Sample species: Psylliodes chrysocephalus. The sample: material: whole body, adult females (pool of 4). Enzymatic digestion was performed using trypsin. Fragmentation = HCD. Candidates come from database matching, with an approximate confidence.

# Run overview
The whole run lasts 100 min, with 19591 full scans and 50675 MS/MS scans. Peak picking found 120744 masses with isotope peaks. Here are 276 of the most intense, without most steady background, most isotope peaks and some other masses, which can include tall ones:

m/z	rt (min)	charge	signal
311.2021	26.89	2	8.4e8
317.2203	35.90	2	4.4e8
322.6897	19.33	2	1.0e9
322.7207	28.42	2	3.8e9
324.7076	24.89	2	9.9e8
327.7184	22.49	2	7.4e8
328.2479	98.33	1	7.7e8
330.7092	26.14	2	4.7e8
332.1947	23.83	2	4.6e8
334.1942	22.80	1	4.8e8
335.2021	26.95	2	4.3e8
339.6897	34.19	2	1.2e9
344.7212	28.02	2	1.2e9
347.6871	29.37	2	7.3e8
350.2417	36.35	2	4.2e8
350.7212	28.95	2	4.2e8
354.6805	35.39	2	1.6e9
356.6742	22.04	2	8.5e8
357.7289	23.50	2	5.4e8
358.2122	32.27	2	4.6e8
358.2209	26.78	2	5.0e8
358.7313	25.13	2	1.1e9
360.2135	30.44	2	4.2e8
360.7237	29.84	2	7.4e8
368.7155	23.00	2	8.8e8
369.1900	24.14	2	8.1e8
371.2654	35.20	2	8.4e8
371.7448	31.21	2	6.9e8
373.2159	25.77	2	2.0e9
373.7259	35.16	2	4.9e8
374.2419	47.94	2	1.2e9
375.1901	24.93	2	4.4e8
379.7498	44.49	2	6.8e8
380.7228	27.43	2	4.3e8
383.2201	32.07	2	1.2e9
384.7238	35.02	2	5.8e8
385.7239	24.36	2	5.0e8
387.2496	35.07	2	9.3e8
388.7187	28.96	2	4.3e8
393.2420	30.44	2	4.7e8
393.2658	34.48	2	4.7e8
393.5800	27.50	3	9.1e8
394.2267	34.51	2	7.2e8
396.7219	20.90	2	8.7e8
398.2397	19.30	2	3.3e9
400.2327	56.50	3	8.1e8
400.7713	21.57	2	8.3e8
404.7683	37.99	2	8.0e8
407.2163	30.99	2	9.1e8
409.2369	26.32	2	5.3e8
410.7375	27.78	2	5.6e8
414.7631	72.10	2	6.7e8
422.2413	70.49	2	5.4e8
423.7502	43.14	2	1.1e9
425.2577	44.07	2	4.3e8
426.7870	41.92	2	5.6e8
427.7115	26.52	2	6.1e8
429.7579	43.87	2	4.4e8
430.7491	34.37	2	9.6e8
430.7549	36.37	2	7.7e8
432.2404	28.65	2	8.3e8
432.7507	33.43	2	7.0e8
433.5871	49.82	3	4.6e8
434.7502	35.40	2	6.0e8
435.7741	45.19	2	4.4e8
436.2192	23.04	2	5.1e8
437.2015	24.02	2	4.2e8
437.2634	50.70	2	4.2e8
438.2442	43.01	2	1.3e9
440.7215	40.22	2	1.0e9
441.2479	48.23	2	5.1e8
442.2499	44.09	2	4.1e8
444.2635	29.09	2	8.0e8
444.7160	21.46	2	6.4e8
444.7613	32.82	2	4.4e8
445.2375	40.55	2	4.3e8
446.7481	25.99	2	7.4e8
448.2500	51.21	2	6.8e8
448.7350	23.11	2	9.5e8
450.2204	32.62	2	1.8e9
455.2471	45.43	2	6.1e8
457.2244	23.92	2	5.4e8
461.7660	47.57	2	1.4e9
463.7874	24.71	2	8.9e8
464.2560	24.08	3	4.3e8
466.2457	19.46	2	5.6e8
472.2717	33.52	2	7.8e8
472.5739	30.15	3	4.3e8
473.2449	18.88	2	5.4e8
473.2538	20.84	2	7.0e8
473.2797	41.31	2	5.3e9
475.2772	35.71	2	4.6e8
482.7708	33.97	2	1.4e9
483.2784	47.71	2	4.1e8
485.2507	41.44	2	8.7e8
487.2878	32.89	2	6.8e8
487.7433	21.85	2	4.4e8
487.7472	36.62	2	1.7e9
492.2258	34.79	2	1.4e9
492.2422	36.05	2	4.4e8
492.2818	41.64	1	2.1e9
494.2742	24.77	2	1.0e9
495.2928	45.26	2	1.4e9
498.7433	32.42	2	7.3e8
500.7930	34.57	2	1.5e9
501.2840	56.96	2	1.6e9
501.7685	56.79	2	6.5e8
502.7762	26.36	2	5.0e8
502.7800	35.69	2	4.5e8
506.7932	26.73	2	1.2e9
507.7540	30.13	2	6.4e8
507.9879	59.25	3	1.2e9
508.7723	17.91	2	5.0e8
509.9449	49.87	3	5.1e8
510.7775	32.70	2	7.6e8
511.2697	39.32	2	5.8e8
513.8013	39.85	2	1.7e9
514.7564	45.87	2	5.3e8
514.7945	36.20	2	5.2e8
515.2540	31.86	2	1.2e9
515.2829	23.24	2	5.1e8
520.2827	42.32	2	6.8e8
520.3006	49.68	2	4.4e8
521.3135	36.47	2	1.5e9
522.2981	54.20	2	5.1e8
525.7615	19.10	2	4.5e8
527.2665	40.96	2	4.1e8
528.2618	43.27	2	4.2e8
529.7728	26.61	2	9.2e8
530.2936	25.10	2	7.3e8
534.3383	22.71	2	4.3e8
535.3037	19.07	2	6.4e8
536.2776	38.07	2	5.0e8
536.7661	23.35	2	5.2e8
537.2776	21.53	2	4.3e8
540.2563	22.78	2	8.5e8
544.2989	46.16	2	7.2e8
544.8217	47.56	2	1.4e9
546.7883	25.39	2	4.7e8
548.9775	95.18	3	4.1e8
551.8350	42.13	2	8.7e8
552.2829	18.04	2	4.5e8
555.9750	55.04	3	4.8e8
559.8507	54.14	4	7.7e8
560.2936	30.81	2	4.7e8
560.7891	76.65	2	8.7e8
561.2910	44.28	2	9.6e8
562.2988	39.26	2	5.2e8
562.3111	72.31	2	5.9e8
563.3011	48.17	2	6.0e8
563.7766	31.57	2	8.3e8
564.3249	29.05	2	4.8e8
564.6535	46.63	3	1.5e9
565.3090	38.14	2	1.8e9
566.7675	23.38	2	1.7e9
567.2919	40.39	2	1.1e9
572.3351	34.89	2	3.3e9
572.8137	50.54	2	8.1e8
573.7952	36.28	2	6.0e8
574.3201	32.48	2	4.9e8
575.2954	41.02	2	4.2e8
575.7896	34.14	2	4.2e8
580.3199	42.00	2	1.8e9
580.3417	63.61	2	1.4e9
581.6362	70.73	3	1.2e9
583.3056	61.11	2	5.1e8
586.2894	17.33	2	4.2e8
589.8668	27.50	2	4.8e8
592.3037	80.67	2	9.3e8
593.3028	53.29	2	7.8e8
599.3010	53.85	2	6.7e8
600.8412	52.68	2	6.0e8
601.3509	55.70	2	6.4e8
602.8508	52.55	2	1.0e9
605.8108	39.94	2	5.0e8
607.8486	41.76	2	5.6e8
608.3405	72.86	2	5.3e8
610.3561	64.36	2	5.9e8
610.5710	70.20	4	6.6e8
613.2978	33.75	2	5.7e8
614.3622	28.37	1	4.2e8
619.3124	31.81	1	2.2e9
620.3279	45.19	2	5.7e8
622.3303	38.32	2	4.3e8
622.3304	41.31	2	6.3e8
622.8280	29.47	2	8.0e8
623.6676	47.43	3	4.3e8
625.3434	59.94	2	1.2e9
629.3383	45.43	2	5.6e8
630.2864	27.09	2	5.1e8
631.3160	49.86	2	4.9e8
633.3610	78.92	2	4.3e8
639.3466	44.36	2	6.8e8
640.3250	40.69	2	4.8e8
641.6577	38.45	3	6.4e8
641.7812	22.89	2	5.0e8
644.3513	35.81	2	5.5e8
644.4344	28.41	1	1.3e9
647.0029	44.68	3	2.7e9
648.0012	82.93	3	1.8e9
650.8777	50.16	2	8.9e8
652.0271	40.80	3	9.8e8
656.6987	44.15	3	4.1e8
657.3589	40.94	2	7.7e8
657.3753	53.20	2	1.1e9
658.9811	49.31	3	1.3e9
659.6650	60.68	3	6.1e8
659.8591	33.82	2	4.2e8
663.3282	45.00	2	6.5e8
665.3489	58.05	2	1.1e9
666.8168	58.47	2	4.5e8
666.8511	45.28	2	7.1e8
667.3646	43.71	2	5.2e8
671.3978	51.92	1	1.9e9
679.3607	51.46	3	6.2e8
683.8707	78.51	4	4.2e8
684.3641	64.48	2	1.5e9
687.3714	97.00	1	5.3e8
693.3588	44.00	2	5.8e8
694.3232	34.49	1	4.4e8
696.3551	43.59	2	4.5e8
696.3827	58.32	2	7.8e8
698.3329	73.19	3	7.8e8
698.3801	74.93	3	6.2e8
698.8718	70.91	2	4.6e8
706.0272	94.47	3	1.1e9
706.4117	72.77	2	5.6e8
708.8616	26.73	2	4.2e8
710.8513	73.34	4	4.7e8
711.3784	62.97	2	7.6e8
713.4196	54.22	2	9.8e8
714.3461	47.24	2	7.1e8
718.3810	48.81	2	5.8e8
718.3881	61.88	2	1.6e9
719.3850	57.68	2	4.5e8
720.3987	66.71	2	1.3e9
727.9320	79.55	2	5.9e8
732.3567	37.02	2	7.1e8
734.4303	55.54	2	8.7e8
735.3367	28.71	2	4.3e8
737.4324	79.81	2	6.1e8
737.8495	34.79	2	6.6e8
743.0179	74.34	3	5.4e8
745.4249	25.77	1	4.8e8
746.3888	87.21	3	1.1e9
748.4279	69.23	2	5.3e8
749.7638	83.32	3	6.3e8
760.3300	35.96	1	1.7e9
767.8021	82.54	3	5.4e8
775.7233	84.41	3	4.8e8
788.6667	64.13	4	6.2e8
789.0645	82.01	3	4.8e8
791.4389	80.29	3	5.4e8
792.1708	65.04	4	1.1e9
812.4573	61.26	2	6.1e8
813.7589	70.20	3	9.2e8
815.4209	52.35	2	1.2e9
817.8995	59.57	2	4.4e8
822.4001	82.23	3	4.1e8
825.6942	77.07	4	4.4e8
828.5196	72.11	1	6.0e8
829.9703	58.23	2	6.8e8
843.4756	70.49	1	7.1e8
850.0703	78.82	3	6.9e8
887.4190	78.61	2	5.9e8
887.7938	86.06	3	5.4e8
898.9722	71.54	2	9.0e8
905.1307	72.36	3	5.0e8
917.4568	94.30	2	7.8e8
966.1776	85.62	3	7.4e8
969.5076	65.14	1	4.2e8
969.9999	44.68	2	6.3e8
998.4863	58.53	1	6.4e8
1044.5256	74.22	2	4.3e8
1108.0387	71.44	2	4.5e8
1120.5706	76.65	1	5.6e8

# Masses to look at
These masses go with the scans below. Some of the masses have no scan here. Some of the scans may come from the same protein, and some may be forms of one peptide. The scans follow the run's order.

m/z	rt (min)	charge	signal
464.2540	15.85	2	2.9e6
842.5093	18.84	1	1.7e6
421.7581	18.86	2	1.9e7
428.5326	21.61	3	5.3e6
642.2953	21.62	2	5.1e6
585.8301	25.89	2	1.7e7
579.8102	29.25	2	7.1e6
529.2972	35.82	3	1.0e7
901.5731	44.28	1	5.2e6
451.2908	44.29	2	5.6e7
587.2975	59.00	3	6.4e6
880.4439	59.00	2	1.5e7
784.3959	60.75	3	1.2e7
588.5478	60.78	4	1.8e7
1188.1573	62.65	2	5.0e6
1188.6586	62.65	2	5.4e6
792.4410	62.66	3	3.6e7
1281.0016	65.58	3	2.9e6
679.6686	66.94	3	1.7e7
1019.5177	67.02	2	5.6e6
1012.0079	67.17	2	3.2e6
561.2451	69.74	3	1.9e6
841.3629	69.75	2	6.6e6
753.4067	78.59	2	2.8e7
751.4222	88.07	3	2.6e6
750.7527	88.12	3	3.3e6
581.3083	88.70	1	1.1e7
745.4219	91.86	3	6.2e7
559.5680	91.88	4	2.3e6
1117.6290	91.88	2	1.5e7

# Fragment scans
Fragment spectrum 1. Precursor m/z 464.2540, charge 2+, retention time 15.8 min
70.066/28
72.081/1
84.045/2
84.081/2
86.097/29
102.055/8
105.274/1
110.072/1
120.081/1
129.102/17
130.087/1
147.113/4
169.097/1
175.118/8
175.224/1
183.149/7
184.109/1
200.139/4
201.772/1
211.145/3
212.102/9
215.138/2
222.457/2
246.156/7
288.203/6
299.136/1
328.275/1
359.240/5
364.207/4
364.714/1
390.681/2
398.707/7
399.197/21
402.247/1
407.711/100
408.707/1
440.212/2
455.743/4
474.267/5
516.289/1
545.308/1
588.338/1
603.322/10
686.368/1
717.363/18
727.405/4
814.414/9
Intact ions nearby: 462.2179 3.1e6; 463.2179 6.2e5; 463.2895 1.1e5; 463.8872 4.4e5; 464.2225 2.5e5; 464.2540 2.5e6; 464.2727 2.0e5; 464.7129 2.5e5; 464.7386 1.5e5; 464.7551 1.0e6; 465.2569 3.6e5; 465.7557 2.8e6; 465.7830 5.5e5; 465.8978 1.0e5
Peak annotations:
407.711	y7 2+
86.097	immonium L/I
70.066	immonium P
399.197	y7-NH3 2+
717.363	y6
603.322	y5
212.102	int PN
814.414	y7
175.118	y1
398.707	y7-H2O 2+
183.149	a2
288.203	y2
455.743	prec-NH3 2+
211.145	b2
516.289	y4
402.247	y3
184.109	int PN-CO
299.136	int PNS
Interpretation: IPNSNNIR
Confidence: 99%
Other possibilities: none

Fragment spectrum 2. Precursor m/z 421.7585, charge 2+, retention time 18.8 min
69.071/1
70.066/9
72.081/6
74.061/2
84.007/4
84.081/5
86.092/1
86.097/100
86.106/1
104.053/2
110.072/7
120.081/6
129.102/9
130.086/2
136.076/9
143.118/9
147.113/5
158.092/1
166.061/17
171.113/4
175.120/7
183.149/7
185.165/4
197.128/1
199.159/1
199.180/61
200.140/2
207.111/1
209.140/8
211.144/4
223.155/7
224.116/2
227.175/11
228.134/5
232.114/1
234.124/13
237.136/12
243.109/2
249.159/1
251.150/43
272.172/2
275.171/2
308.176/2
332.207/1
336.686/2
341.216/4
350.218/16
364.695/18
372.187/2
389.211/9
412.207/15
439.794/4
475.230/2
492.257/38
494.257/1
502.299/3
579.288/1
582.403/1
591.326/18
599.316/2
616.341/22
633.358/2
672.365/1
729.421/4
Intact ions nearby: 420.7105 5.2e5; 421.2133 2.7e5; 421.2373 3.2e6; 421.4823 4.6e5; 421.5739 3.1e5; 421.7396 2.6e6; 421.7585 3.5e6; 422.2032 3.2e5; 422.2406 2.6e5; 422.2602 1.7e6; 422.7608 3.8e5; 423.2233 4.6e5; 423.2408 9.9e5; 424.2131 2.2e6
Peak annotations:
86.097	immonium L/I
199.180	a2
616.341	y5
227.175	b2
129.102	y1-H2O
389.211	y3
84.081	immonium K-NH3
147.113	y1
228.134	int IN
729.421	y6
341.216	b3
502.299	y4
130.086	y1-NH3
599.316	y5-NH3
200.140	int IN-CO
243.109	int NQ
275.171	y2
372.187	y3-NH3
Interpretation: IININQK
Confidence: 99%
Other possibilities: none

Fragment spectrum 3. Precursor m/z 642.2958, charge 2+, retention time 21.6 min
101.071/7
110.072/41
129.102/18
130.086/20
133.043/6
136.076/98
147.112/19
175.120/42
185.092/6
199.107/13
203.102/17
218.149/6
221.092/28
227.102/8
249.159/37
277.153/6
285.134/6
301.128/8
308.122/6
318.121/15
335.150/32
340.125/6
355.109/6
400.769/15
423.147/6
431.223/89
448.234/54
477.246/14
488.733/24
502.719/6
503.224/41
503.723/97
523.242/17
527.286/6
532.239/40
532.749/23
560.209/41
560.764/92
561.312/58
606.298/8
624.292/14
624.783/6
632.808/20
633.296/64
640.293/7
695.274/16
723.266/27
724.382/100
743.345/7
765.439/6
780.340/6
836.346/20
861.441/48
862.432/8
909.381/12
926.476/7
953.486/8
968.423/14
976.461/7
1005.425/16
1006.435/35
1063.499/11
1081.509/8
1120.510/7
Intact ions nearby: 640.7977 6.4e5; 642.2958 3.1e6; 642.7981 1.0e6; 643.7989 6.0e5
Peak annotations:
724.382	y5
136.076	immonium Y
560.764	y9 2+
431.223	y6 2+
633.296	prec-H2O 2+
561.312	y4
448.234	y3
861.441	y6
175.120	y1
560.209	b5
110.072	immonium H
249.159	int YI-CO
335.150	y2
221.092	b2
723.266	b6
488.733	y7 2+
836.346	b7
523.242	y8-H2O 2+
695.274	a6
318.121	y2-NH3
1063.499	y8
301.128	int HY
1120.510	y9
976.461	y7
277.153	int YI
340.125	int SDH
308.122	b3
423.147	b4
133.043	immonium C(cam)
Interpretation: YGSDHYIIC(+57.02)R
Confidence: 99%
Other possibilities: none

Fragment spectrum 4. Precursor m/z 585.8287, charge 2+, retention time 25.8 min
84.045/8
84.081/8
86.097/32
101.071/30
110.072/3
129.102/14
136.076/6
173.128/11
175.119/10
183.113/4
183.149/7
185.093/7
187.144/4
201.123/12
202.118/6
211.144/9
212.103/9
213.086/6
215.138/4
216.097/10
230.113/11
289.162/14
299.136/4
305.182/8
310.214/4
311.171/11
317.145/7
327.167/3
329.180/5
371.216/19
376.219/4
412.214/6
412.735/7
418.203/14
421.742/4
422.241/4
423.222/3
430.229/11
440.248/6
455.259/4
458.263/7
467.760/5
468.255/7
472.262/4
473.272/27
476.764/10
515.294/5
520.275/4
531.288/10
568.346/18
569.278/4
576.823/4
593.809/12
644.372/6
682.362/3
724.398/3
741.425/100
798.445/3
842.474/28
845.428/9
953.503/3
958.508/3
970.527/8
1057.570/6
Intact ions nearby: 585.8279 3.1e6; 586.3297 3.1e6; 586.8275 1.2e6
Peak annotations:
741.425	y6
86.097	immonium L/I
101.071	immonium Q
842.474	y7
371.216	y6 2+
418.203	y3
289.162	y2
201.123	b2
230.113	int QT
173.128	a2
311.171	b3-H2O
430.229	b4
175.119	y1
476.764	y8-H2O 2+
216.097	int SQ
531.288	y4
211.144	int PL
212.103	int QT-H2O
84.045	immonium E-H2O
970.527	y8
317.145	int SQT
183.149	int PL-CO
412.735	y7-H2O 2+
202.118	int QT-CO
440.248	int QTPL
644.372	y5
1057.570	y9
329.180	b3
299.136	int SQT-H2O
183.113	b2-H2O
422.241	y7 2+ iso1
421.742	y7 2+
576.823	prec-H2O 2+
520.275	y9-H2O 2+
327.167	int QTP
724.398	y6-NH3
953.503	y8-NH3
Interpretation: LSQTPLIENR
Confidence: 99%
Other possibilities: none
Probably co-isolated: LTIYIQEHR, charge 2, m/z 586.83; its peaks: b2 215.138, y4 569.278, y5 682.362, y6 845.428, y7 958.508

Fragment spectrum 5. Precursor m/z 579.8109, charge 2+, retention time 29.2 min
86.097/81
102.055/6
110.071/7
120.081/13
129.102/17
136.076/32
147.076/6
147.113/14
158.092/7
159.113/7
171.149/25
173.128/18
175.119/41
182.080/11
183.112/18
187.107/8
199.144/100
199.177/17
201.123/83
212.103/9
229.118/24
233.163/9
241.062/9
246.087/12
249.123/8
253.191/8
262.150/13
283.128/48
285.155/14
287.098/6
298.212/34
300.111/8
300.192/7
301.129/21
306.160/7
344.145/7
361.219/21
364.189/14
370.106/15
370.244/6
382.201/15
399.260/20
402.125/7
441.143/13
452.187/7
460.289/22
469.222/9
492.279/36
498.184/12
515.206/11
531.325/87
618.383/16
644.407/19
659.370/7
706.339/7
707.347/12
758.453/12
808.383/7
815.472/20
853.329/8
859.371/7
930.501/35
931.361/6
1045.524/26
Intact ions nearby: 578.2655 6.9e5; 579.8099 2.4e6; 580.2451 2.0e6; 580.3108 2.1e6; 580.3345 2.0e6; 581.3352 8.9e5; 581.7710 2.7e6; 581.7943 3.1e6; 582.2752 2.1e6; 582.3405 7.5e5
Peak annotations:
199.144	int VV
531.325	y5
201.123	a2
86.097	immonium L/I
175.119	y1
930.501	y9
1045.524	y10
171.149	int VV-CO
229.118	b2
460.289	y4
361.219	y3
815.472	y8
644.407	y6
285.155	int GNI
262.150	y2
498.184	b5-NH3
758.453	y7
515.206	b5
187.107	int VS
344.145	b3
159.113	int VS-CO
402.125	int DDGN
158.092	y1-NH3
287.098	int DGN
Interpretation: LDDGNIAVVSR
Confidence: 99%
Other possibilities: none

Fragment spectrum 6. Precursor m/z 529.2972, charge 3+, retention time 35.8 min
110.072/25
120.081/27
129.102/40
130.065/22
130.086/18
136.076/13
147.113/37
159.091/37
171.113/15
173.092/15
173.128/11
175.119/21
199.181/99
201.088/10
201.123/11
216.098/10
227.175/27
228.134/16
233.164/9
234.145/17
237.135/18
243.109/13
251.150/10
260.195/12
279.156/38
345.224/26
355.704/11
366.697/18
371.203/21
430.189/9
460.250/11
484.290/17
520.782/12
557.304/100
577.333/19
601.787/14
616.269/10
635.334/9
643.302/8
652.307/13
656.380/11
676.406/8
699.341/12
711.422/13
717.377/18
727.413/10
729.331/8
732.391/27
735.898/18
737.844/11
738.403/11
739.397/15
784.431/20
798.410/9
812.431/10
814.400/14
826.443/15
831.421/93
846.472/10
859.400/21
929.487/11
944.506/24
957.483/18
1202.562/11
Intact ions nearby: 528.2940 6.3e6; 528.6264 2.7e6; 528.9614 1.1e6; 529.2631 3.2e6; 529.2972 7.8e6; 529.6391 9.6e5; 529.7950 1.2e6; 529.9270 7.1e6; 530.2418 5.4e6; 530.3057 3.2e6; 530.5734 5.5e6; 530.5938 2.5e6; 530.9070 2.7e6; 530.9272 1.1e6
Peak annotations:
129.102	y1-H2O
147.113	y1
732.391	y7
110.072	immonium H
130.086	y1-NH3
366.697	y7 2+
201.123	b2
738.403	b7
173.128	a2
635.334	y6
Interpretation: ISMVHGLLPSTNSVK picked at isotope +3
Confidence: 80%
Other possibilities: none

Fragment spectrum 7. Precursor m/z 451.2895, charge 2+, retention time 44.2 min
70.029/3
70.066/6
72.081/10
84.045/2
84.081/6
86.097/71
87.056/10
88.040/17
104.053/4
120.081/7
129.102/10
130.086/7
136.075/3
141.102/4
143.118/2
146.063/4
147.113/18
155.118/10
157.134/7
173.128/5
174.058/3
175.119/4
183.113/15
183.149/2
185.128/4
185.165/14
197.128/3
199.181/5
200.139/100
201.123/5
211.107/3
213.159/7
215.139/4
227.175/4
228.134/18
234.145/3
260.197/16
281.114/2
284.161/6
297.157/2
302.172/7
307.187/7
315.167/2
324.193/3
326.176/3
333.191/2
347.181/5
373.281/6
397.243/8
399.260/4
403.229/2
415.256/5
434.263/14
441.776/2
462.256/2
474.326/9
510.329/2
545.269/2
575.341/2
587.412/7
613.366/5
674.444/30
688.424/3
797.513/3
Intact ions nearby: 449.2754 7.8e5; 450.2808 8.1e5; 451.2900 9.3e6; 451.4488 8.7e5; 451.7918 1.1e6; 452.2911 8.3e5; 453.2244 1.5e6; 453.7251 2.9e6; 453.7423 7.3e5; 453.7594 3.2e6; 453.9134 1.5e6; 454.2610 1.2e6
Peak annotations:
200.139	a2
86.097	immonium L/I
674.444	y6
228.134	b2
147.113	y1
260.197	y2
183.113	int LS-H2O
129.102	y1-H2O
87.056	a1
474.326	y4
302.172	int SLT
130.086	y1-NH3
587.412	y5
84.081	immonium K-NH3
373.281	y3
284.161	int SLT-H2O
199.181	int IL-CO
415.256	int LSLT
201.123	int LS
173.128	int LS-CO
215.139	int LT
227.175	int IL
211.107	b2-NH3
197.128	int LT-H2O
315.167	b3
297.157	b3-H2O
Interpretation: NLSLTILK
Confidence: 99%
Other possibilities: none

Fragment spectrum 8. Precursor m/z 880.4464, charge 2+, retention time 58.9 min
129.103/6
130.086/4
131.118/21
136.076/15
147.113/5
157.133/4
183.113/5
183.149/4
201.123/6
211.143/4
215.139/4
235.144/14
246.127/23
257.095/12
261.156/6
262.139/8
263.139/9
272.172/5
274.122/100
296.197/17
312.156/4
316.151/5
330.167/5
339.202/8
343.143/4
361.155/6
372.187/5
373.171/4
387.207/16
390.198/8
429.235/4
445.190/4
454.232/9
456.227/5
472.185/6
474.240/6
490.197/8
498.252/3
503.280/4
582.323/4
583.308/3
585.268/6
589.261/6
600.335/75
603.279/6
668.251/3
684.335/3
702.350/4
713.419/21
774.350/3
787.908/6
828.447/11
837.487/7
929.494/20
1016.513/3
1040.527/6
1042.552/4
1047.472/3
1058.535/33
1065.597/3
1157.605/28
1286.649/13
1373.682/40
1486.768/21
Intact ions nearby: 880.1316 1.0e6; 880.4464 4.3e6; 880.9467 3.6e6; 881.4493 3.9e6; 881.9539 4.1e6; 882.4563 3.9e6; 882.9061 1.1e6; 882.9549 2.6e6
Peak annotations:
274.122	b2
600.335	y5
1373.682	y12
1058.535	y9
1157.605	y10
246.127	a2
713.419	y6
1486.768	y13
929.494	y8
387.207	b3
1286.649	y11
828.447	y7
454.232	int PLQD
339.202	int PLQ
390.198	y3
262.139	y2
490.197	int C(+57.02)ISE
129.103	y1-H2O
201.123	int IS
603.279	b5
361.155	int C(+57.02)IS
474.240	b4
585.268	b5-H2O
1040.527	y9-H2O
147.113	y1
372.187	y3-H2O
330.167	int ISE
456.227	b4-H2O
316.151	int SEV
183.113	int IS-H2O
702.350	b6
429.235	int ISEV
582.323	y5-H2O
373.171	y3-NH3
312.156	int ISE-H2O
183.149	int LP-CO
503.280	y4
343.143	int C(+57.02)IS-H2O
445.190	int SEVE
130.086	y1-NH3
211.143	int LP
684.335	b6-H2O
1047.472	b9
583.308	y5-NH3
Interpretation: LC(+57.02)ISEVETDLPLQDK
Confidence: 99%
Other possibilities: none

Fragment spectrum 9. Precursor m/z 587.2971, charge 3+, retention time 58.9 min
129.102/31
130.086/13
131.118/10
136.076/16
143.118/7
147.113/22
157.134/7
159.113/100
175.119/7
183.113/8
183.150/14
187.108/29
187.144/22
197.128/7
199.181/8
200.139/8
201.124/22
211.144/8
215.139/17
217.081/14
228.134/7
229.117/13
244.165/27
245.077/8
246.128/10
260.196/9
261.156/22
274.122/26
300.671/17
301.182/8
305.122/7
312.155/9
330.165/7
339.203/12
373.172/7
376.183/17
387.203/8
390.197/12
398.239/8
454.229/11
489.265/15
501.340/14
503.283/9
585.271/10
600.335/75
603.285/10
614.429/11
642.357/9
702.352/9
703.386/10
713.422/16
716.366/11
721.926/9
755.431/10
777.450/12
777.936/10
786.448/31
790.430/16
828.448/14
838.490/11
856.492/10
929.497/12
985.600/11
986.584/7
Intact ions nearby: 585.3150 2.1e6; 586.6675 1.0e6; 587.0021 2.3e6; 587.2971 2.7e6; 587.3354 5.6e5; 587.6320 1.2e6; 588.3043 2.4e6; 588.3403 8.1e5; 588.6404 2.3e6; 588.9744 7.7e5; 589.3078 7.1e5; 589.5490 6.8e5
Same neutral mass as scan 8, at another charge and at about the same time. The peaks in common include scan 8's b6, y1, y3, y4, y5, y6, y7 and y8.
Peak annotations:
600.335	y5
129.102	y1-H2O
274.122	b2
147.113	y1
300.671	y5 2+
713.422	y6
828.448	y7
130.086	y1-NH3
929.497	y8
390.197	y3
339.203	int PLQ
454.229	int PLQD
246.128	a2
585.271	b5-H2O
603.285	b5
702.352	b6
503.283	y4
312.155	int ISE-H2O
387.203	b3
330.165	int ISE
373.172	y3-NH3
Interpretation: LC(+57.02)ISEVETDLPLQDK
Confidence: 99%
Other possibilities: none

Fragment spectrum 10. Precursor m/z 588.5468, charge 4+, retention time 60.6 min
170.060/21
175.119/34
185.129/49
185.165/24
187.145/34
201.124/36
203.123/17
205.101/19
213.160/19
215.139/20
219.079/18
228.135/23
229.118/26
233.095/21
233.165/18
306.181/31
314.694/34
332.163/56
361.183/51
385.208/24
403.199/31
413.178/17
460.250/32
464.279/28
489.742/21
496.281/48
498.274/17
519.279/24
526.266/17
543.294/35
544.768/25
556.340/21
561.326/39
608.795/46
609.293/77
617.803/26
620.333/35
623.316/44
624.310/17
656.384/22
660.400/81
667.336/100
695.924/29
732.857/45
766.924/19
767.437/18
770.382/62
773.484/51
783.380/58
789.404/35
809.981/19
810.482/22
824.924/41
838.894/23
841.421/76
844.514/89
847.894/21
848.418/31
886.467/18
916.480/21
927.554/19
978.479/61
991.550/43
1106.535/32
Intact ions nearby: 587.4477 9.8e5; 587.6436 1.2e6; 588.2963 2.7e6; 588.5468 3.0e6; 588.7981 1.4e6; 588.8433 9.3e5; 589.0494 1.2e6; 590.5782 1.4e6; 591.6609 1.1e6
Peak annotations:
667.336	y11 2+
609.293	y10-NH3 2+
841.421	y7
770.382	y6
978.479	y8
783.380	y13 2+
332.163	int TMV
361.183	y3
608.795	y10-H2O 2+
732.857	y12 2+
623.316	y5
201.124	int DL-CO
543.294	b4
175.119	y1
460.250	y4
1106.535	y9
229.118	int DL
617.803	y10 2+
544.768	y9-H2O 2+
838.894	y14-H2O 2+
228.135	int VQ
233.095	int TM
489.742	y8 2+
847.894	y14 2+
205.101	int TM-CO
886.467	b7
526.266	b4-NH3
413.178	b3-NH3
Interpretation: WKDLIETMVQQHAFYVGER picked at isotope +1
Confidence: 99%
Other possibilities: none

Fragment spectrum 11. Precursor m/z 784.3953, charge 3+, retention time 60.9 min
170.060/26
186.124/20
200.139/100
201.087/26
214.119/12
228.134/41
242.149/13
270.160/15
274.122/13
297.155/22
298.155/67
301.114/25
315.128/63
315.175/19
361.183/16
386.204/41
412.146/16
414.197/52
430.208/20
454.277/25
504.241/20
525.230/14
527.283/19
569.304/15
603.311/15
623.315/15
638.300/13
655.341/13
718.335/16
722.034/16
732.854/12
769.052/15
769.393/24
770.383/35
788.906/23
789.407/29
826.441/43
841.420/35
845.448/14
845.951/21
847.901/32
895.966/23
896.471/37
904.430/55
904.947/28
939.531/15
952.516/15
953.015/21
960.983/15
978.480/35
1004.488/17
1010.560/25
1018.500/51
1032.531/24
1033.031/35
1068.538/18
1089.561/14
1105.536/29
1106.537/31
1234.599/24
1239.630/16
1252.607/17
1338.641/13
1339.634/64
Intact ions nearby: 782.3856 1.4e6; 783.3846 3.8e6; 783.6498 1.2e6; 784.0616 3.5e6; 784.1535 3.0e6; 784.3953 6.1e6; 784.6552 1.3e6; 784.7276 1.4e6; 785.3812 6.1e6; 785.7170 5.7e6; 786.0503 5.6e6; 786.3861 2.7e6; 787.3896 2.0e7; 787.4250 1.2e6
Peak annotations:
298.155	b2-NH3
1018.500	y17 2+
841.420	y7
770.383	y6
978.480	y8
847.901	y14 2+
1106.537	y9
1234.599	y10
430.208	b3
722.034	y18 3+
361.183	y3
960.983	y16 2+
623.315	y5
732.854	y12 2+
Interpretation: WKDLIETMVQQHAFYVGER picked at isotope +1
Confidence: 99%
Other possibilities: none

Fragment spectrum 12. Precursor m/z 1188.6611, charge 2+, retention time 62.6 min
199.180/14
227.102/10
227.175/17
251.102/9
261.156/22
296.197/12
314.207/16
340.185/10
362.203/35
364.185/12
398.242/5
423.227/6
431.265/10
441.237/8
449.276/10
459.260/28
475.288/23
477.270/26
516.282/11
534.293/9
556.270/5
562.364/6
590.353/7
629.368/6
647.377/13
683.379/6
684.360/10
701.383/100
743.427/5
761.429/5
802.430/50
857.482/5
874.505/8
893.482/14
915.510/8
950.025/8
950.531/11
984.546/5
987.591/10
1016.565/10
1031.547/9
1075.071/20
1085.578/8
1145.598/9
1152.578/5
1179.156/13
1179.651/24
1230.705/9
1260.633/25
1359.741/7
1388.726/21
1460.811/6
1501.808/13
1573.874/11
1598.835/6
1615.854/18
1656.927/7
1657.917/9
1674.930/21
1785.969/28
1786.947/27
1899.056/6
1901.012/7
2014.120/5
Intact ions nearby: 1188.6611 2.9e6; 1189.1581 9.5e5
Peak annotations:
701.383	y6
802.430	y7
362.203	y3
459.260	b4-H2O
1785.969	y16
477.270	b4
1260.633	y11
1179.651	prec-NH3 2+
475.288	y4
261.156	y2
1388.726	y12
1674.930	b15
1075.071	y19 2+
1615.854	y14
227.175	b2
314.207	b3
199.180	a2
893.482	y16 2+
647.377	b6
1179.156	prec-H2O 2+
1501.808	y13
296.197	b3-H2O
364.185	int ISY
1573.874	b14
950.531	y17 2+ iso1
684.360	y6-NH3
1016.565	y9
449.276	a4
987.591	b9
227.102	int PE
340.185	int PEL
1145.598	y10
1230.705	b11
1031.547	y18 2+
1657.917	b15-NH3
251.102	int SY
915.510	y8
441.237	int ITPE
874.505	b8
950.025	y17 2+
1656.927	b15-H2O
1359.741	b12
590.353	b5
1901.012	b17
629.368	b6-H2O
683.379	y6-H2O
1598.835	y14-NH3
1460.811	b13
1899.056	y17
2014.120	b18
857.482	b8-NH3
398.242	int IGLN
Interpretation: LISYIGLNLKDETITPELTNK picked at isotope +1
Confidence: 99%
Other possibilities: none

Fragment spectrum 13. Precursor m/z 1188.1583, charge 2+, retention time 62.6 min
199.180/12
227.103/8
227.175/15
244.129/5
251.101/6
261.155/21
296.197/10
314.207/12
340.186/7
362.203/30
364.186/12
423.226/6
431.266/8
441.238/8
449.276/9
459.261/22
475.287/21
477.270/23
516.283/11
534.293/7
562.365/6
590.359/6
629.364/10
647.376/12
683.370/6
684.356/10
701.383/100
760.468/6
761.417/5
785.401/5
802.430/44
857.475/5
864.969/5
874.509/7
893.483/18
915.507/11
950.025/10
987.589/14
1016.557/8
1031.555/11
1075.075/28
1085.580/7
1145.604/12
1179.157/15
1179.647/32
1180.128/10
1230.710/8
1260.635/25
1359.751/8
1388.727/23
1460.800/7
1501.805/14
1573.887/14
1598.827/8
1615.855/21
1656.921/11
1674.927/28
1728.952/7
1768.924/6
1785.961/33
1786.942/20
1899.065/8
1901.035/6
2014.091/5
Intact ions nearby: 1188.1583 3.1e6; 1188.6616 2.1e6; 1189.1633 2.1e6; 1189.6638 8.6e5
Peak annotations:
701.383	y6
802.430	y7
1785.961	y16
1179.647	prec-NH3 2+
362.203	y3
1075.075	y19 2+
1674.927	b15
1260.635	y11
1388.727	y12
477.270	b4
459.261	b4-H2O
1615.855	y14
475.287	y4
261.155	y2
893.483	y16 2+
1179.157	prec-H2O 2+
227.175	b2
1573.887	b14
1501.805	y13
987.589	b9
199.180	a2
314.207	b3
647.376	b6
364.186	int ISY
1145.604	y10
1656.921	b15-H2O
915.507	y8
1031.555	y18 2+
296.197	b3-H2O
950.025	y17 2+
629.364	b6-H2O
684.356	y6-NH3
449.276	a4
1359.751	b12
1016.557	y9
1230.710	b11
227.103	int PE
1598.827	y14-NH3
340.186	int PEL
874.509	b8
1728.952	y15
1460.800	b13
1768.924	y16-NH3
590.359	b5
1901.035	b17
683.370	y6-H2O
251.101	int SY
760.468	b7
244.129	y2-NH3
2014.091	b18
857.475	b8-NH3
785.401	y7-NH3
864.969	y15 2+
Interpretation: LISYIGLNLKDETITPELTNK
Confidence: 99%
Other possibilities: none

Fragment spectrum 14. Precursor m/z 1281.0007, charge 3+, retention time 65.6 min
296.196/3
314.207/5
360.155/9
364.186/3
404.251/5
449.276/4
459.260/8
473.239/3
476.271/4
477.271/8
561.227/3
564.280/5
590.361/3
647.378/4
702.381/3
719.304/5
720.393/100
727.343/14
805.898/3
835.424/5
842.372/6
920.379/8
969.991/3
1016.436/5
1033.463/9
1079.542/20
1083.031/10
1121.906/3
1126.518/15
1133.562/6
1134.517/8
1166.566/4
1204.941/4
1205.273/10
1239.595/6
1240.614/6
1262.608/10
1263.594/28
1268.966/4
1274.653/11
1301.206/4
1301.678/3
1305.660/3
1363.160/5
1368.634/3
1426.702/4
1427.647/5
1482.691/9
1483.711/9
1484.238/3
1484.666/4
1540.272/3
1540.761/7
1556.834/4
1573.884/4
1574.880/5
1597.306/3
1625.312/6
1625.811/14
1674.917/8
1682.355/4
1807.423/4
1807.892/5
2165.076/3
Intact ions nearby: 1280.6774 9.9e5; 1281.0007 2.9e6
Peak annotations:
1126.518	y10
1625.811	y29 2+
727.343	y6
1274.653	prec-H2O 3+
1205.273	y32 3+
1083.031	y19 2+
1482.691	y13
477.271	b4
459.260	b4-H2O
1540.761	y27 2+
842.372	y7
1239.595	y11
1240.614	y22 2+
1133.562	y20 2+
564.280	y5
404.251	y4
314.207	b3
1574.880	b14
1807.423	y32 2+
647.378	b6
1426.702	y25 2+
1682.355	y30 2+
449.276	a4
1368.634	y12
2165.076	y19
1597.306	y28 2+
296.196	b3-H2O
364.186	int ISY
969.991	y17 2+
590.361	b5
805.898	y14 2+
Interpretation: LISYIGLN(+0.98)LKDETITPELTNKNEIGNIDYC(+57.02)GVTK picked at isotope +1
Confidence: 65%
Other possibilities: LISYIGLNLKDETITPELTNKNEIGNIDYC(+57.02)GVTK picked at isotope +2 (prob. 25%)

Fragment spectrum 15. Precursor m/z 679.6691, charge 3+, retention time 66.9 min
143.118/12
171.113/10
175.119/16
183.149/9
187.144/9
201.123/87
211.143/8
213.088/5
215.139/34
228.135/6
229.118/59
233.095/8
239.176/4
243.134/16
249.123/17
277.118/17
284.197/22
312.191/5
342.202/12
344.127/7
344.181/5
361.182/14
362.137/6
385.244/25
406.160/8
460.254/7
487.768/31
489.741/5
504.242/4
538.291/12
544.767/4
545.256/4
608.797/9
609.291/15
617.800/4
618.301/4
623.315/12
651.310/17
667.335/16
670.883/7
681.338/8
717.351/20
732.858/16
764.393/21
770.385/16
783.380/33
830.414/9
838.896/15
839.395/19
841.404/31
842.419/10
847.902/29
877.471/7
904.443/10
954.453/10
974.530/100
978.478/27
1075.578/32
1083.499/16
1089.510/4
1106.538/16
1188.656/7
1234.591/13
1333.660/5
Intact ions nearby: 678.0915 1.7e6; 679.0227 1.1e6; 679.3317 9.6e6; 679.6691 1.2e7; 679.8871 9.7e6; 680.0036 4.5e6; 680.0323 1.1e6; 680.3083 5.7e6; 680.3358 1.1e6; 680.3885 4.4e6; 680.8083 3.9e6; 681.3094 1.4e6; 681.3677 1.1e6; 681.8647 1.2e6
Peak annotations:
201.123	a2
229.118	b2
215.139	int IE-CO
783.380	y13 2+
847.902	y14 2+
978.478	y8
839.395	y14-NH3 2+
1106.538	y9
667.335	y11 2+
243.134	int IE
732.858	y12 2+
770.385	y6
175.119	y1
609.291	y10-NH3 2+
838.896	y14-H2O 2+
361.182	y3
1234.591	y10
342.202	b3
623.315	y5
904.443	y15 2+
608.797	y10-H2O 2+
233.095	int TM
344.127	int ETM-H2O
460.254	y4
228.135	int VQ
362.137	int ETM
344.181	int IET
489.741	y8 2+
1333.660	y11
544.767	y9-H2O 2+
545.256	y9-NH3 2+
618.301	y10 2+ iso1
1089.510	y9-NH3
617.800	y10 2+
Interpretation: DLIETMVQQHAFYVGER picked at isotope +1
Confidence: 99%
Other possibilities: none

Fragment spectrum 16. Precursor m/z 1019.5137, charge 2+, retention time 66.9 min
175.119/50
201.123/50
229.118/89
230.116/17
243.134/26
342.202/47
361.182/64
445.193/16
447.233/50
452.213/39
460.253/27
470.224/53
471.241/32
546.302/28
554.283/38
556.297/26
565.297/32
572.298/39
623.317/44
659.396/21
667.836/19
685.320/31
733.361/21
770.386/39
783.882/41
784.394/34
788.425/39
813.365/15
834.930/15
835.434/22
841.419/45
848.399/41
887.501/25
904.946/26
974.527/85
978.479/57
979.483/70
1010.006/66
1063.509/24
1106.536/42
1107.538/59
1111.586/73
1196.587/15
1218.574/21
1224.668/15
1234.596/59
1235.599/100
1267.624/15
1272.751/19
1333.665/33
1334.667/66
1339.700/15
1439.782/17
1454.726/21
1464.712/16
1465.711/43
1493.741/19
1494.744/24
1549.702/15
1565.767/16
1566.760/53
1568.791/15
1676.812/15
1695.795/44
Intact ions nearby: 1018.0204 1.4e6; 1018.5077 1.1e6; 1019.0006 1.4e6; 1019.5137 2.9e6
Peak annotations:
1235.599	y10
229.118	b2
979.483	y8 iso1
1334.667	y11
1010.006	prec-H2O 2+
361.182	y3
1107.538	y9 iso1
978.479	y8
1566.760	y13
201.123	a2
175.119	y1
342.202	b3
841.419	y7
1695.795	y14
623.317	y5
1465.711	y12
1106.536	y9
783.882	y13 2+
848.399	y14 2+
770.386	y6
572.298	b5
554.283	b5-H2O
784.394	b7-H2O
471.241	b4
685.320	b6-H2O
460.253	y4
904.946	y15 2+
243.134	int IE
733.361	y12 2+
1218.574	y10-NH3
667.836	y11 2+
1267.624	b11
1676.812	b14
1196.587	b10
1549.702	y13-NH3
Interpretation: DLIETMVQ(+0.98)QHAFYVGER picked at isotope +1
Confidence: 65%
Other possibilities: DLIETMVQQ(+0.98)HAFYVGER picked at isotope +1 (prob. 15%); DLIETMVQQHAFYVGER picked at isotope +2 (prob. 10%)

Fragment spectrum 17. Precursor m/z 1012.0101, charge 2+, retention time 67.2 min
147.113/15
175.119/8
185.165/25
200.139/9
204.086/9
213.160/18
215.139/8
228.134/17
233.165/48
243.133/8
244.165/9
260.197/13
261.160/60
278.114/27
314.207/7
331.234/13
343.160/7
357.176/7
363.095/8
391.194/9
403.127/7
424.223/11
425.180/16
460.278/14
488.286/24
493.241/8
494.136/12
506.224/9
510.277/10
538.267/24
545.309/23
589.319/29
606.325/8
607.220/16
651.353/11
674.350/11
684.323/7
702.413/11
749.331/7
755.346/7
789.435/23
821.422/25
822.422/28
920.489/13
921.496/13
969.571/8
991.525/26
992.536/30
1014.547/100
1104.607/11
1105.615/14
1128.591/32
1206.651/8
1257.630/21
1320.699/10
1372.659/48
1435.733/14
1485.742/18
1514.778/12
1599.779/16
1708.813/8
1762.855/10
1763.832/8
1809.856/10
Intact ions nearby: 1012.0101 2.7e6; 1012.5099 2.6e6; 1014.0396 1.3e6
Peak annotations:
1014.547	y9
261.160	b2
1372.659	y12
233.165	a2
1128.591	y10
589.319	y5
278.114	int YN
538.267	b4
789.435	y7
1257.630	y11
1485.742	y13
228.134	int NL
425.180	int FYN
1599.779	y14
147.113	y1
460.278	y4
260.197	y2
331.234	y3
651.353	b5
424.223	b3
1762.855	y15
506.224	int YNLD
200.139	int NL-CO
243.133	int IE
215.139	int IE-CO
343.160	int NLD
314.207	y3-NH3
684.323	int PQSIEE
Interpretation: IFYNLDENPQSIEEALK
Confidence: 90%
Other possibilities: none

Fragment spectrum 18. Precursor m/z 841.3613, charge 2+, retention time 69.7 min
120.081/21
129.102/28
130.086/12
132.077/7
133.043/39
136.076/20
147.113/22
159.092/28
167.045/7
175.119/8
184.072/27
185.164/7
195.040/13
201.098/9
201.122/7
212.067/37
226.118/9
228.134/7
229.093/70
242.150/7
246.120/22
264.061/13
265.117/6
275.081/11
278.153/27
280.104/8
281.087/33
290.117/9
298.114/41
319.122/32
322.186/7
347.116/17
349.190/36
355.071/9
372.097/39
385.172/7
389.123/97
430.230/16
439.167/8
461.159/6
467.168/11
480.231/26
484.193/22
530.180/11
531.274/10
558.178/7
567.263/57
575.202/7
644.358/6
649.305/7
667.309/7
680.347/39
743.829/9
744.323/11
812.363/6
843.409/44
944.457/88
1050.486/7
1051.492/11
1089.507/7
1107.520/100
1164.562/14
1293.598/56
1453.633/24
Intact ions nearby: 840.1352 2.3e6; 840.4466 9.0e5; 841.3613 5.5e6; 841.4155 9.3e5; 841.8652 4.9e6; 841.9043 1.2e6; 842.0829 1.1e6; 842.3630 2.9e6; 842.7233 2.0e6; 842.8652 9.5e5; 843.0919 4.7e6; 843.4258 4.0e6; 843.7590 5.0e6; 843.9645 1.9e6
Peak annotations:
1107.520	y9
389.123	b3
944.457	y8
229.093	b2
567.263	y5
1293.598	y10
843.409	y7
680.347	y6
133.043	immonium C(cam)
372.097	b3-NH3
212.067	b2-NH3
349.190	y3
319.122	int C(+57.02)W-CO
129.102	y1-H2O
159.092	immonium W
278.153	y2
480.231	y4
1453.633	y11
147.113	y1
136.076	immonium Y
347.116	int C(+57.02)W
130.086	y1-NH3
275.081	int NC(+57.02)
201.098	a2
290.117	int SMA
575.202	b4
1089.507	y9-H2O
558.178	b4-NH3
201.122	int LS
265.117	int YT
461.159	int NC(+57.02)W
Interpretation: NNC(+57.02)WYTYLSMAMK
Confidence: 99%
Other possibilities: none

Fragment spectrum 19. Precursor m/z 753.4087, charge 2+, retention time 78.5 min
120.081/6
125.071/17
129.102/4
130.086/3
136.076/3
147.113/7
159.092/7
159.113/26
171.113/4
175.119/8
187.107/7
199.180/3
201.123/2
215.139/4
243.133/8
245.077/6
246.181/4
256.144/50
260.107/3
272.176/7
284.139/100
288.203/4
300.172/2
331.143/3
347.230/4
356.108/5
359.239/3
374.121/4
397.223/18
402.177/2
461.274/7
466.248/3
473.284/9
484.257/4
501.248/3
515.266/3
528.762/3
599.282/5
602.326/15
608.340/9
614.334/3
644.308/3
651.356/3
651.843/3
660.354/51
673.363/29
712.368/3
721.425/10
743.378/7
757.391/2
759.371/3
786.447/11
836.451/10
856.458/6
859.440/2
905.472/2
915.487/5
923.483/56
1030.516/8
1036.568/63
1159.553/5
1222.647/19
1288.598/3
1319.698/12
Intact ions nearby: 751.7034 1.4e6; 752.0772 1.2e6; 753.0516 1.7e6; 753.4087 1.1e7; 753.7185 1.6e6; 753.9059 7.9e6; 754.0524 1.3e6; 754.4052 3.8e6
Peak annotations: nothing assigned
Interpretation: no peptide assigned

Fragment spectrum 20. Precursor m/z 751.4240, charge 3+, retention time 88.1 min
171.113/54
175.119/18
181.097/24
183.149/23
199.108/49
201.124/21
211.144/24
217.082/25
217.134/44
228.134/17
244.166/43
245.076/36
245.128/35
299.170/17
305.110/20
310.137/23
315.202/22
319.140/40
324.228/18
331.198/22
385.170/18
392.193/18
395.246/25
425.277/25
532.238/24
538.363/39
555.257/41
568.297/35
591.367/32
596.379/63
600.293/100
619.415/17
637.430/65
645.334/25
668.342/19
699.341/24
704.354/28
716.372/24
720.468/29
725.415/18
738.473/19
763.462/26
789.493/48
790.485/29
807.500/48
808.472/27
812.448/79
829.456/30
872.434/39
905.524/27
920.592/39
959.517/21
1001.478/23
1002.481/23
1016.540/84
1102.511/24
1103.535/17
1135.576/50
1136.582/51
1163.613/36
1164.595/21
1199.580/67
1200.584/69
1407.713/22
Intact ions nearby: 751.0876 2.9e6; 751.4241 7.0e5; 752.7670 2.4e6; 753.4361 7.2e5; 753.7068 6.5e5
Peak annotations:
600.293	y10 2+
1200.584	y10 iso1
1199.580	y10
637.430	b6
171.113	a2
1136.582	y10-CH4SO iso1
1135.576	y10-CH4SO
199.108	b2
807.500	b8-H2O
555.257	y4
872.434	y7
920.592	b9-H2O
538.363	b5
568.297	y10-CH4SO 2+
720.468	b7-H2O
425.277	b4
181.097	b2-H2O
532.238	int PTEGF
1002.481	y8 iso1
1001.478	y8
738.473	b7
668.342	y5
324.228	int PIL
385.170	int PTEG
619.415	b6-H2O
Interpretation: TPILLVTSLIPTEGFINFM(+15.99)K picked at isotope +2
Confidence: 99%
Other possibilities: none

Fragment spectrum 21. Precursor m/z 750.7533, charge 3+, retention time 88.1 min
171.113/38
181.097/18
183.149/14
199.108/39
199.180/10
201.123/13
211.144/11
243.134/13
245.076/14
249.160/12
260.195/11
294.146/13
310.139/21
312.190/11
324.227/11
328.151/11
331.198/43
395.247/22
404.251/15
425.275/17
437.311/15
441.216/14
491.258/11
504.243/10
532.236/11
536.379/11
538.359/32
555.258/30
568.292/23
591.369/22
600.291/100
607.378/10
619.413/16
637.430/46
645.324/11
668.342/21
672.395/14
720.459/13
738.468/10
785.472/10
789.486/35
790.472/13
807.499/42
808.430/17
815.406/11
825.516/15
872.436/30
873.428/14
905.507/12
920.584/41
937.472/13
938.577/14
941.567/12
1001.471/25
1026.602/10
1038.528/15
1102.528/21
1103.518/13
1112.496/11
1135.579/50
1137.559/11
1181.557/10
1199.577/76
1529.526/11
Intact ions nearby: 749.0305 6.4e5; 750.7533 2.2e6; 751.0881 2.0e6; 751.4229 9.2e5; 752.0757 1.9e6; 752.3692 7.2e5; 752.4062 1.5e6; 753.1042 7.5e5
Peak annotations:
600.291	y10 2+
1199.577	y10
1135.579	y10-CH4SO
637.430	b6
807.499	b8-H2O
920.584	b9-H2O
199.108	b2
171.113	a2
538.359	b5
872.436	y7
555.258	y4
1001.471	y8
568.292	y10-CH4SO 2+
1102.528	y9
668.342	y5
310.139	int PTE-H2O
181.097	b2-H2O
808.430	y7-CH4SO
425.275	b4
619.413	b6-H2O
825.516	b8
1038.528	y9-CH4SO
437.311	int PILL
183.149	int PI-CO
938.577	b9
441.216	y3
937.472	y8-CH4SO
720.459	b7-H2O
201.123	int VT
294.146	y2
815.406	y6
536.379	int PILLV
211.144	int PI
328.151	int PTE
532.236	int PTEGF
324.227	int PIL
312.190	b3
491.258	y4-CH4SO
645.324	int PTEGFI
1181.557	y10-H2O
738.468	b7
Interpretation: TPILLVTSLIPTEGFINFM(+15.99)K
Confidence: 99%
Other possibilities: none

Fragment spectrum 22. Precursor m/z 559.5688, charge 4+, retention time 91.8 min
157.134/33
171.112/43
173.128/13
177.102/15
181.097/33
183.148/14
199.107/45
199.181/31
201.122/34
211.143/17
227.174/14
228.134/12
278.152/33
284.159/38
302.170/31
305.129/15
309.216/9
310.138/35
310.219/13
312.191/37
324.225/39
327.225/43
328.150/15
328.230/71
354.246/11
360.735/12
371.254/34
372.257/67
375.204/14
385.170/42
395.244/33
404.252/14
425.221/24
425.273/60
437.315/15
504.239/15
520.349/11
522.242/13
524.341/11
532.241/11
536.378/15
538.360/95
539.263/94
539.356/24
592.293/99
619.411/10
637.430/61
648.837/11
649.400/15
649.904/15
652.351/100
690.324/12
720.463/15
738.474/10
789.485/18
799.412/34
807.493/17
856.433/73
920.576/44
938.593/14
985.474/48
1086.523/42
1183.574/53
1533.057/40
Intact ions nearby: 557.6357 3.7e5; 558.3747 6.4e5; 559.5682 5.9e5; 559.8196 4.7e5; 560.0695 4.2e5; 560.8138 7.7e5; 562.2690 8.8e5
Peak annotations:
652.351	y5
592.293	y10 2+
538.360	b5
539.263	y4
856.433	y7
637.430	b6
425.273	b4
1183.574	y10
985.474	y8
199.107	b2
920.576	b9-H2O
171.112	a2
1086.523	y9
385.170	int PTEG
324.225	int PIL
284.159	int TSL-H2O
312.191	b3
310.138	int PTE-H2O
201.122	int VT
799.412	y6
278.152	y2
181.097	b2-H2O
199.181	int IL-CO
302.170	int TSL
425.221	y3
807.493	b8-H2O
211.143	int PI
328.150	int PTE
720.463	b7-H2O
536.378	int PILLV
375.204	int FIN
183.148	int PI-CO
227.174	int IL
938.593	b9
173.128	int VT-CO
522.242	y4-NH3
228.134	int IN
532.241	int PTEGF
520.349	b5-H2O
648.837	y11 2+
738.474	b7
619.411	b6-H2O
Interpretation: TPILLVTSLIPTEGFINFMK picked at isotope +1
Confidence: 99%
Other possibilities: none

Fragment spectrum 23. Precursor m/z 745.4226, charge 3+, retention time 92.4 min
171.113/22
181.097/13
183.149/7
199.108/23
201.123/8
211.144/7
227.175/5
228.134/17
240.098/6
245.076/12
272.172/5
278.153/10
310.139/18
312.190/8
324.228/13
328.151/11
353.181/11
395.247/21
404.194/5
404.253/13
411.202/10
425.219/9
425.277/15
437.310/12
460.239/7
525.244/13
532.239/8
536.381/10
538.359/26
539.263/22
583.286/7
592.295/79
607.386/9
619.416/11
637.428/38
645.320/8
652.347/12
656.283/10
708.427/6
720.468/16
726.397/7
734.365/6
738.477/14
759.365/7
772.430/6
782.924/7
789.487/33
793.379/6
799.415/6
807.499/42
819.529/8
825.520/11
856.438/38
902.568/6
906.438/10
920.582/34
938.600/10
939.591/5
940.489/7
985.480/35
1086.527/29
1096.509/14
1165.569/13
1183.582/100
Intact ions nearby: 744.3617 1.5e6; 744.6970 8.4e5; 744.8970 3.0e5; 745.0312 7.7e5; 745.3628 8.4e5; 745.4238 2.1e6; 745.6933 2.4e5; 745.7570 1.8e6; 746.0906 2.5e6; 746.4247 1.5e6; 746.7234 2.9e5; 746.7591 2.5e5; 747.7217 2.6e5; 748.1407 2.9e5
Relative to scan 21, this peptide measures about 15.99 Da lighter. The peaks in common include scan 21's b2, b3, b4, b5, b6, b7 and b8. Moved by the same mass: that scan's y2 to 278.153, y3 to 425.219, y4 to 539.263, y5 to 652.347, y6 to 799.415.
Peak annotations:
1183.582	y10
592.295	y10 2+
807.499	b8-H2O
856.438	y7
637.428	b6
985.480	y8
920.582	b9-H2O
1086.527	y9
538.359	b5
199.108	b2
171.113	a2
539.263	y4
310.139	int PTE-H2O
228.134	int IN
720.468	b7-H2O
425.277	b4
738.477	b7
181.097	b2-H2O
1165.569	y10-H2O
324.228	int PIL
652.347	y5
437.310	int PILL
825.520	b8
619.416	b6-H2O
328.151	int PTE
536.381	int PILLV
938.600	b9
278.153	y2
425.219	y3
312.190	b3
532.239	int PTEGF
645.320	int PTEGFI
201.123	int VT
583.286	y10-H2O 2+
211.144	int PI
183.149	int PI-CO
799.415	y6
227.175	int IL
Interpretation: TPILLVTSLIPTEGFINFMK
Confidence: 99%
Other possibilities: none

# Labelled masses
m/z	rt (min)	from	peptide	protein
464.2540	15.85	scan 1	IPNSNNIR	Uncharacterized protein (A0A9P0GMS7)
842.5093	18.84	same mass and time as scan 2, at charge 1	IININQK	Uncharacterized protein (A0A9P0GMS7)
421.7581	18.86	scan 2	IININQK	Uncharacterized protein (A0A9P0GMS7)
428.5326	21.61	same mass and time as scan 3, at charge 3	YGSDHYIIC(+57.02)R	Uncharacterized protein (A0A9P0GMS7)
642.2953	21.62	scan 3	YGSDHYIIC(+57.02)R	Uncharacterized protein (A0A9P0GMS7)
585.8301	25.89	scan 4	LSQTPLIENR	Uncharacterized protein (A0A9P0GMS7)
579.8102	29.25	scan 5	LDDGNIAVVSR	Uncharacterized protein (A0A9P0GMS7)
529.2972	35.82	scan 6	ISMVHGLLPSTNSVK picked at isotope +3 (uncertain)	Uncharacterized protein (A0A9P0GMS7), if the peptide is right
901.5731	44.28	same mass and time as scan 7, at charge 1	NLSLTILK	Uncharacterized protein (A0A9P0GMS7)
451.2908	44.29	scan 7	NLSLTILK	Uncharacterized protein (A0A9P0GMS7)
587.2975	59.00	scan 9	LC(+57.02)ISEVETDLPLQDK	Uncharacterized protein (A0A9P0GMS7)
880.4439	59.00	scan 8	LC(+57.02)ISEVETDLPLQDK	Uncharacterized protein (A0A9P0GMS7)
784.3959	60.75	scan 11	WKDLIETMVQQHAFYVGER picked at isotope +1	Uncharacterized protein (A0A9P0GMS7)
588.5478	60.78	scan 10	WKDLIETMVQQHAFYVGER picked at isotope +1	Uncharacterized protein (A0A9P0GMS7)
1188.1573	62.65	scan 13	LISYIGLNLKDETITPELTNK	Uncharacterized protein (A0A9P0GMS7)
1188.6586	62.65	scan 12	LISYIGLNLKDETITPELTNK picked at isotope +1	Uncharacterized protein (A0A9P0GMS7)
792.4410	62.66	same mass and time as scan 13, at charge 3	LISYIGLNLKDETITPELTNK	Uncharacterized protein (A0A9P0GMS7)
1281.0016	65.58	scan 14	LISYIGLN(+0.98)LKDETITPELTNKNEIGNIDYC(+57.02)GVTK picked at isotope +1 (uncertain)	Uncharacterized protein (A0A9P0GMS7)
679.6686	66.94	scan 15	DLIETMVQQHAFYVGER picked at isotope +1	Uncharacterized protein (A0A9P0GMS7)
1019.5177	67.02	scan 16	DLIETMVQ(+0.98)QHAFYVGER picked at isotope +1 (uncertain)	Uncharacterized protein (A0A9P0GMS7)
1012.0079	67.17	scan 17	IFYNLDENPQSIEEALK	Uncharacterized protein (A0A9P0GMS7)
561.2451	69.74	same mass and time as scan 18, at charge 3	NNC(+57.02)WYTYLSMAMK	Uncharacterized protein (A0A9P0GMS7)
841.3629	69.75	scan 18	NNC(+57.02)WYTYLSMAMK	Uncharacterized protein (A0A9P0GMS7)
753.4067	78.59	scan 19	unassigned	-
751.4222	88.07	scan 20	TPILLVTSLIPTEGFINFM(+15.99)K picked at isotope +2	Uncharacterized protein (A0A9P0GMS7)
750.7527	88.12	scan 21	TPILLVTSLIPTEGFINFM(+15.99)K	Uncharacterized protein (A0A9P0GMS7)
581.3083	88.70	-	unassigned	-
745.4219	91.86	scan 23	TPILLVTSLIPTEGFINFMK	Uncharacterized protein (A0A9P0GMS7)
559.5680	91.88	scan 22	TPILLVTSLIPTEGFINFMK picked at isotope +1	Uncharacterized protein (A0A9P0GMS7)
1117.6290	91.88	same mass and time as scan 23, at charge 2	TPILLVTSLIPTEGFINFMK	Uncharacterized protein (A0A9P0GMS7)

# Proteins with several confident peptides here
- Scans 1, 2, 3, 4, 5, 7, 8, 9, 10, 11, 12, 13, 14, 15, 16, 17, 18, 20, 21, 22 and 23: 14 peptides of Uncharacterized protein (PSYICH_LOCUS14928, A0A9P0GMS7). These scans cover residues 1012-1030, 1130-1144, 1210-1220, 1223-1232, 1241-1247, 1275-1294, 1299-1323, 1325-1345 and 1354-1397 of its 2132 residues. Scan 6 may belong here too.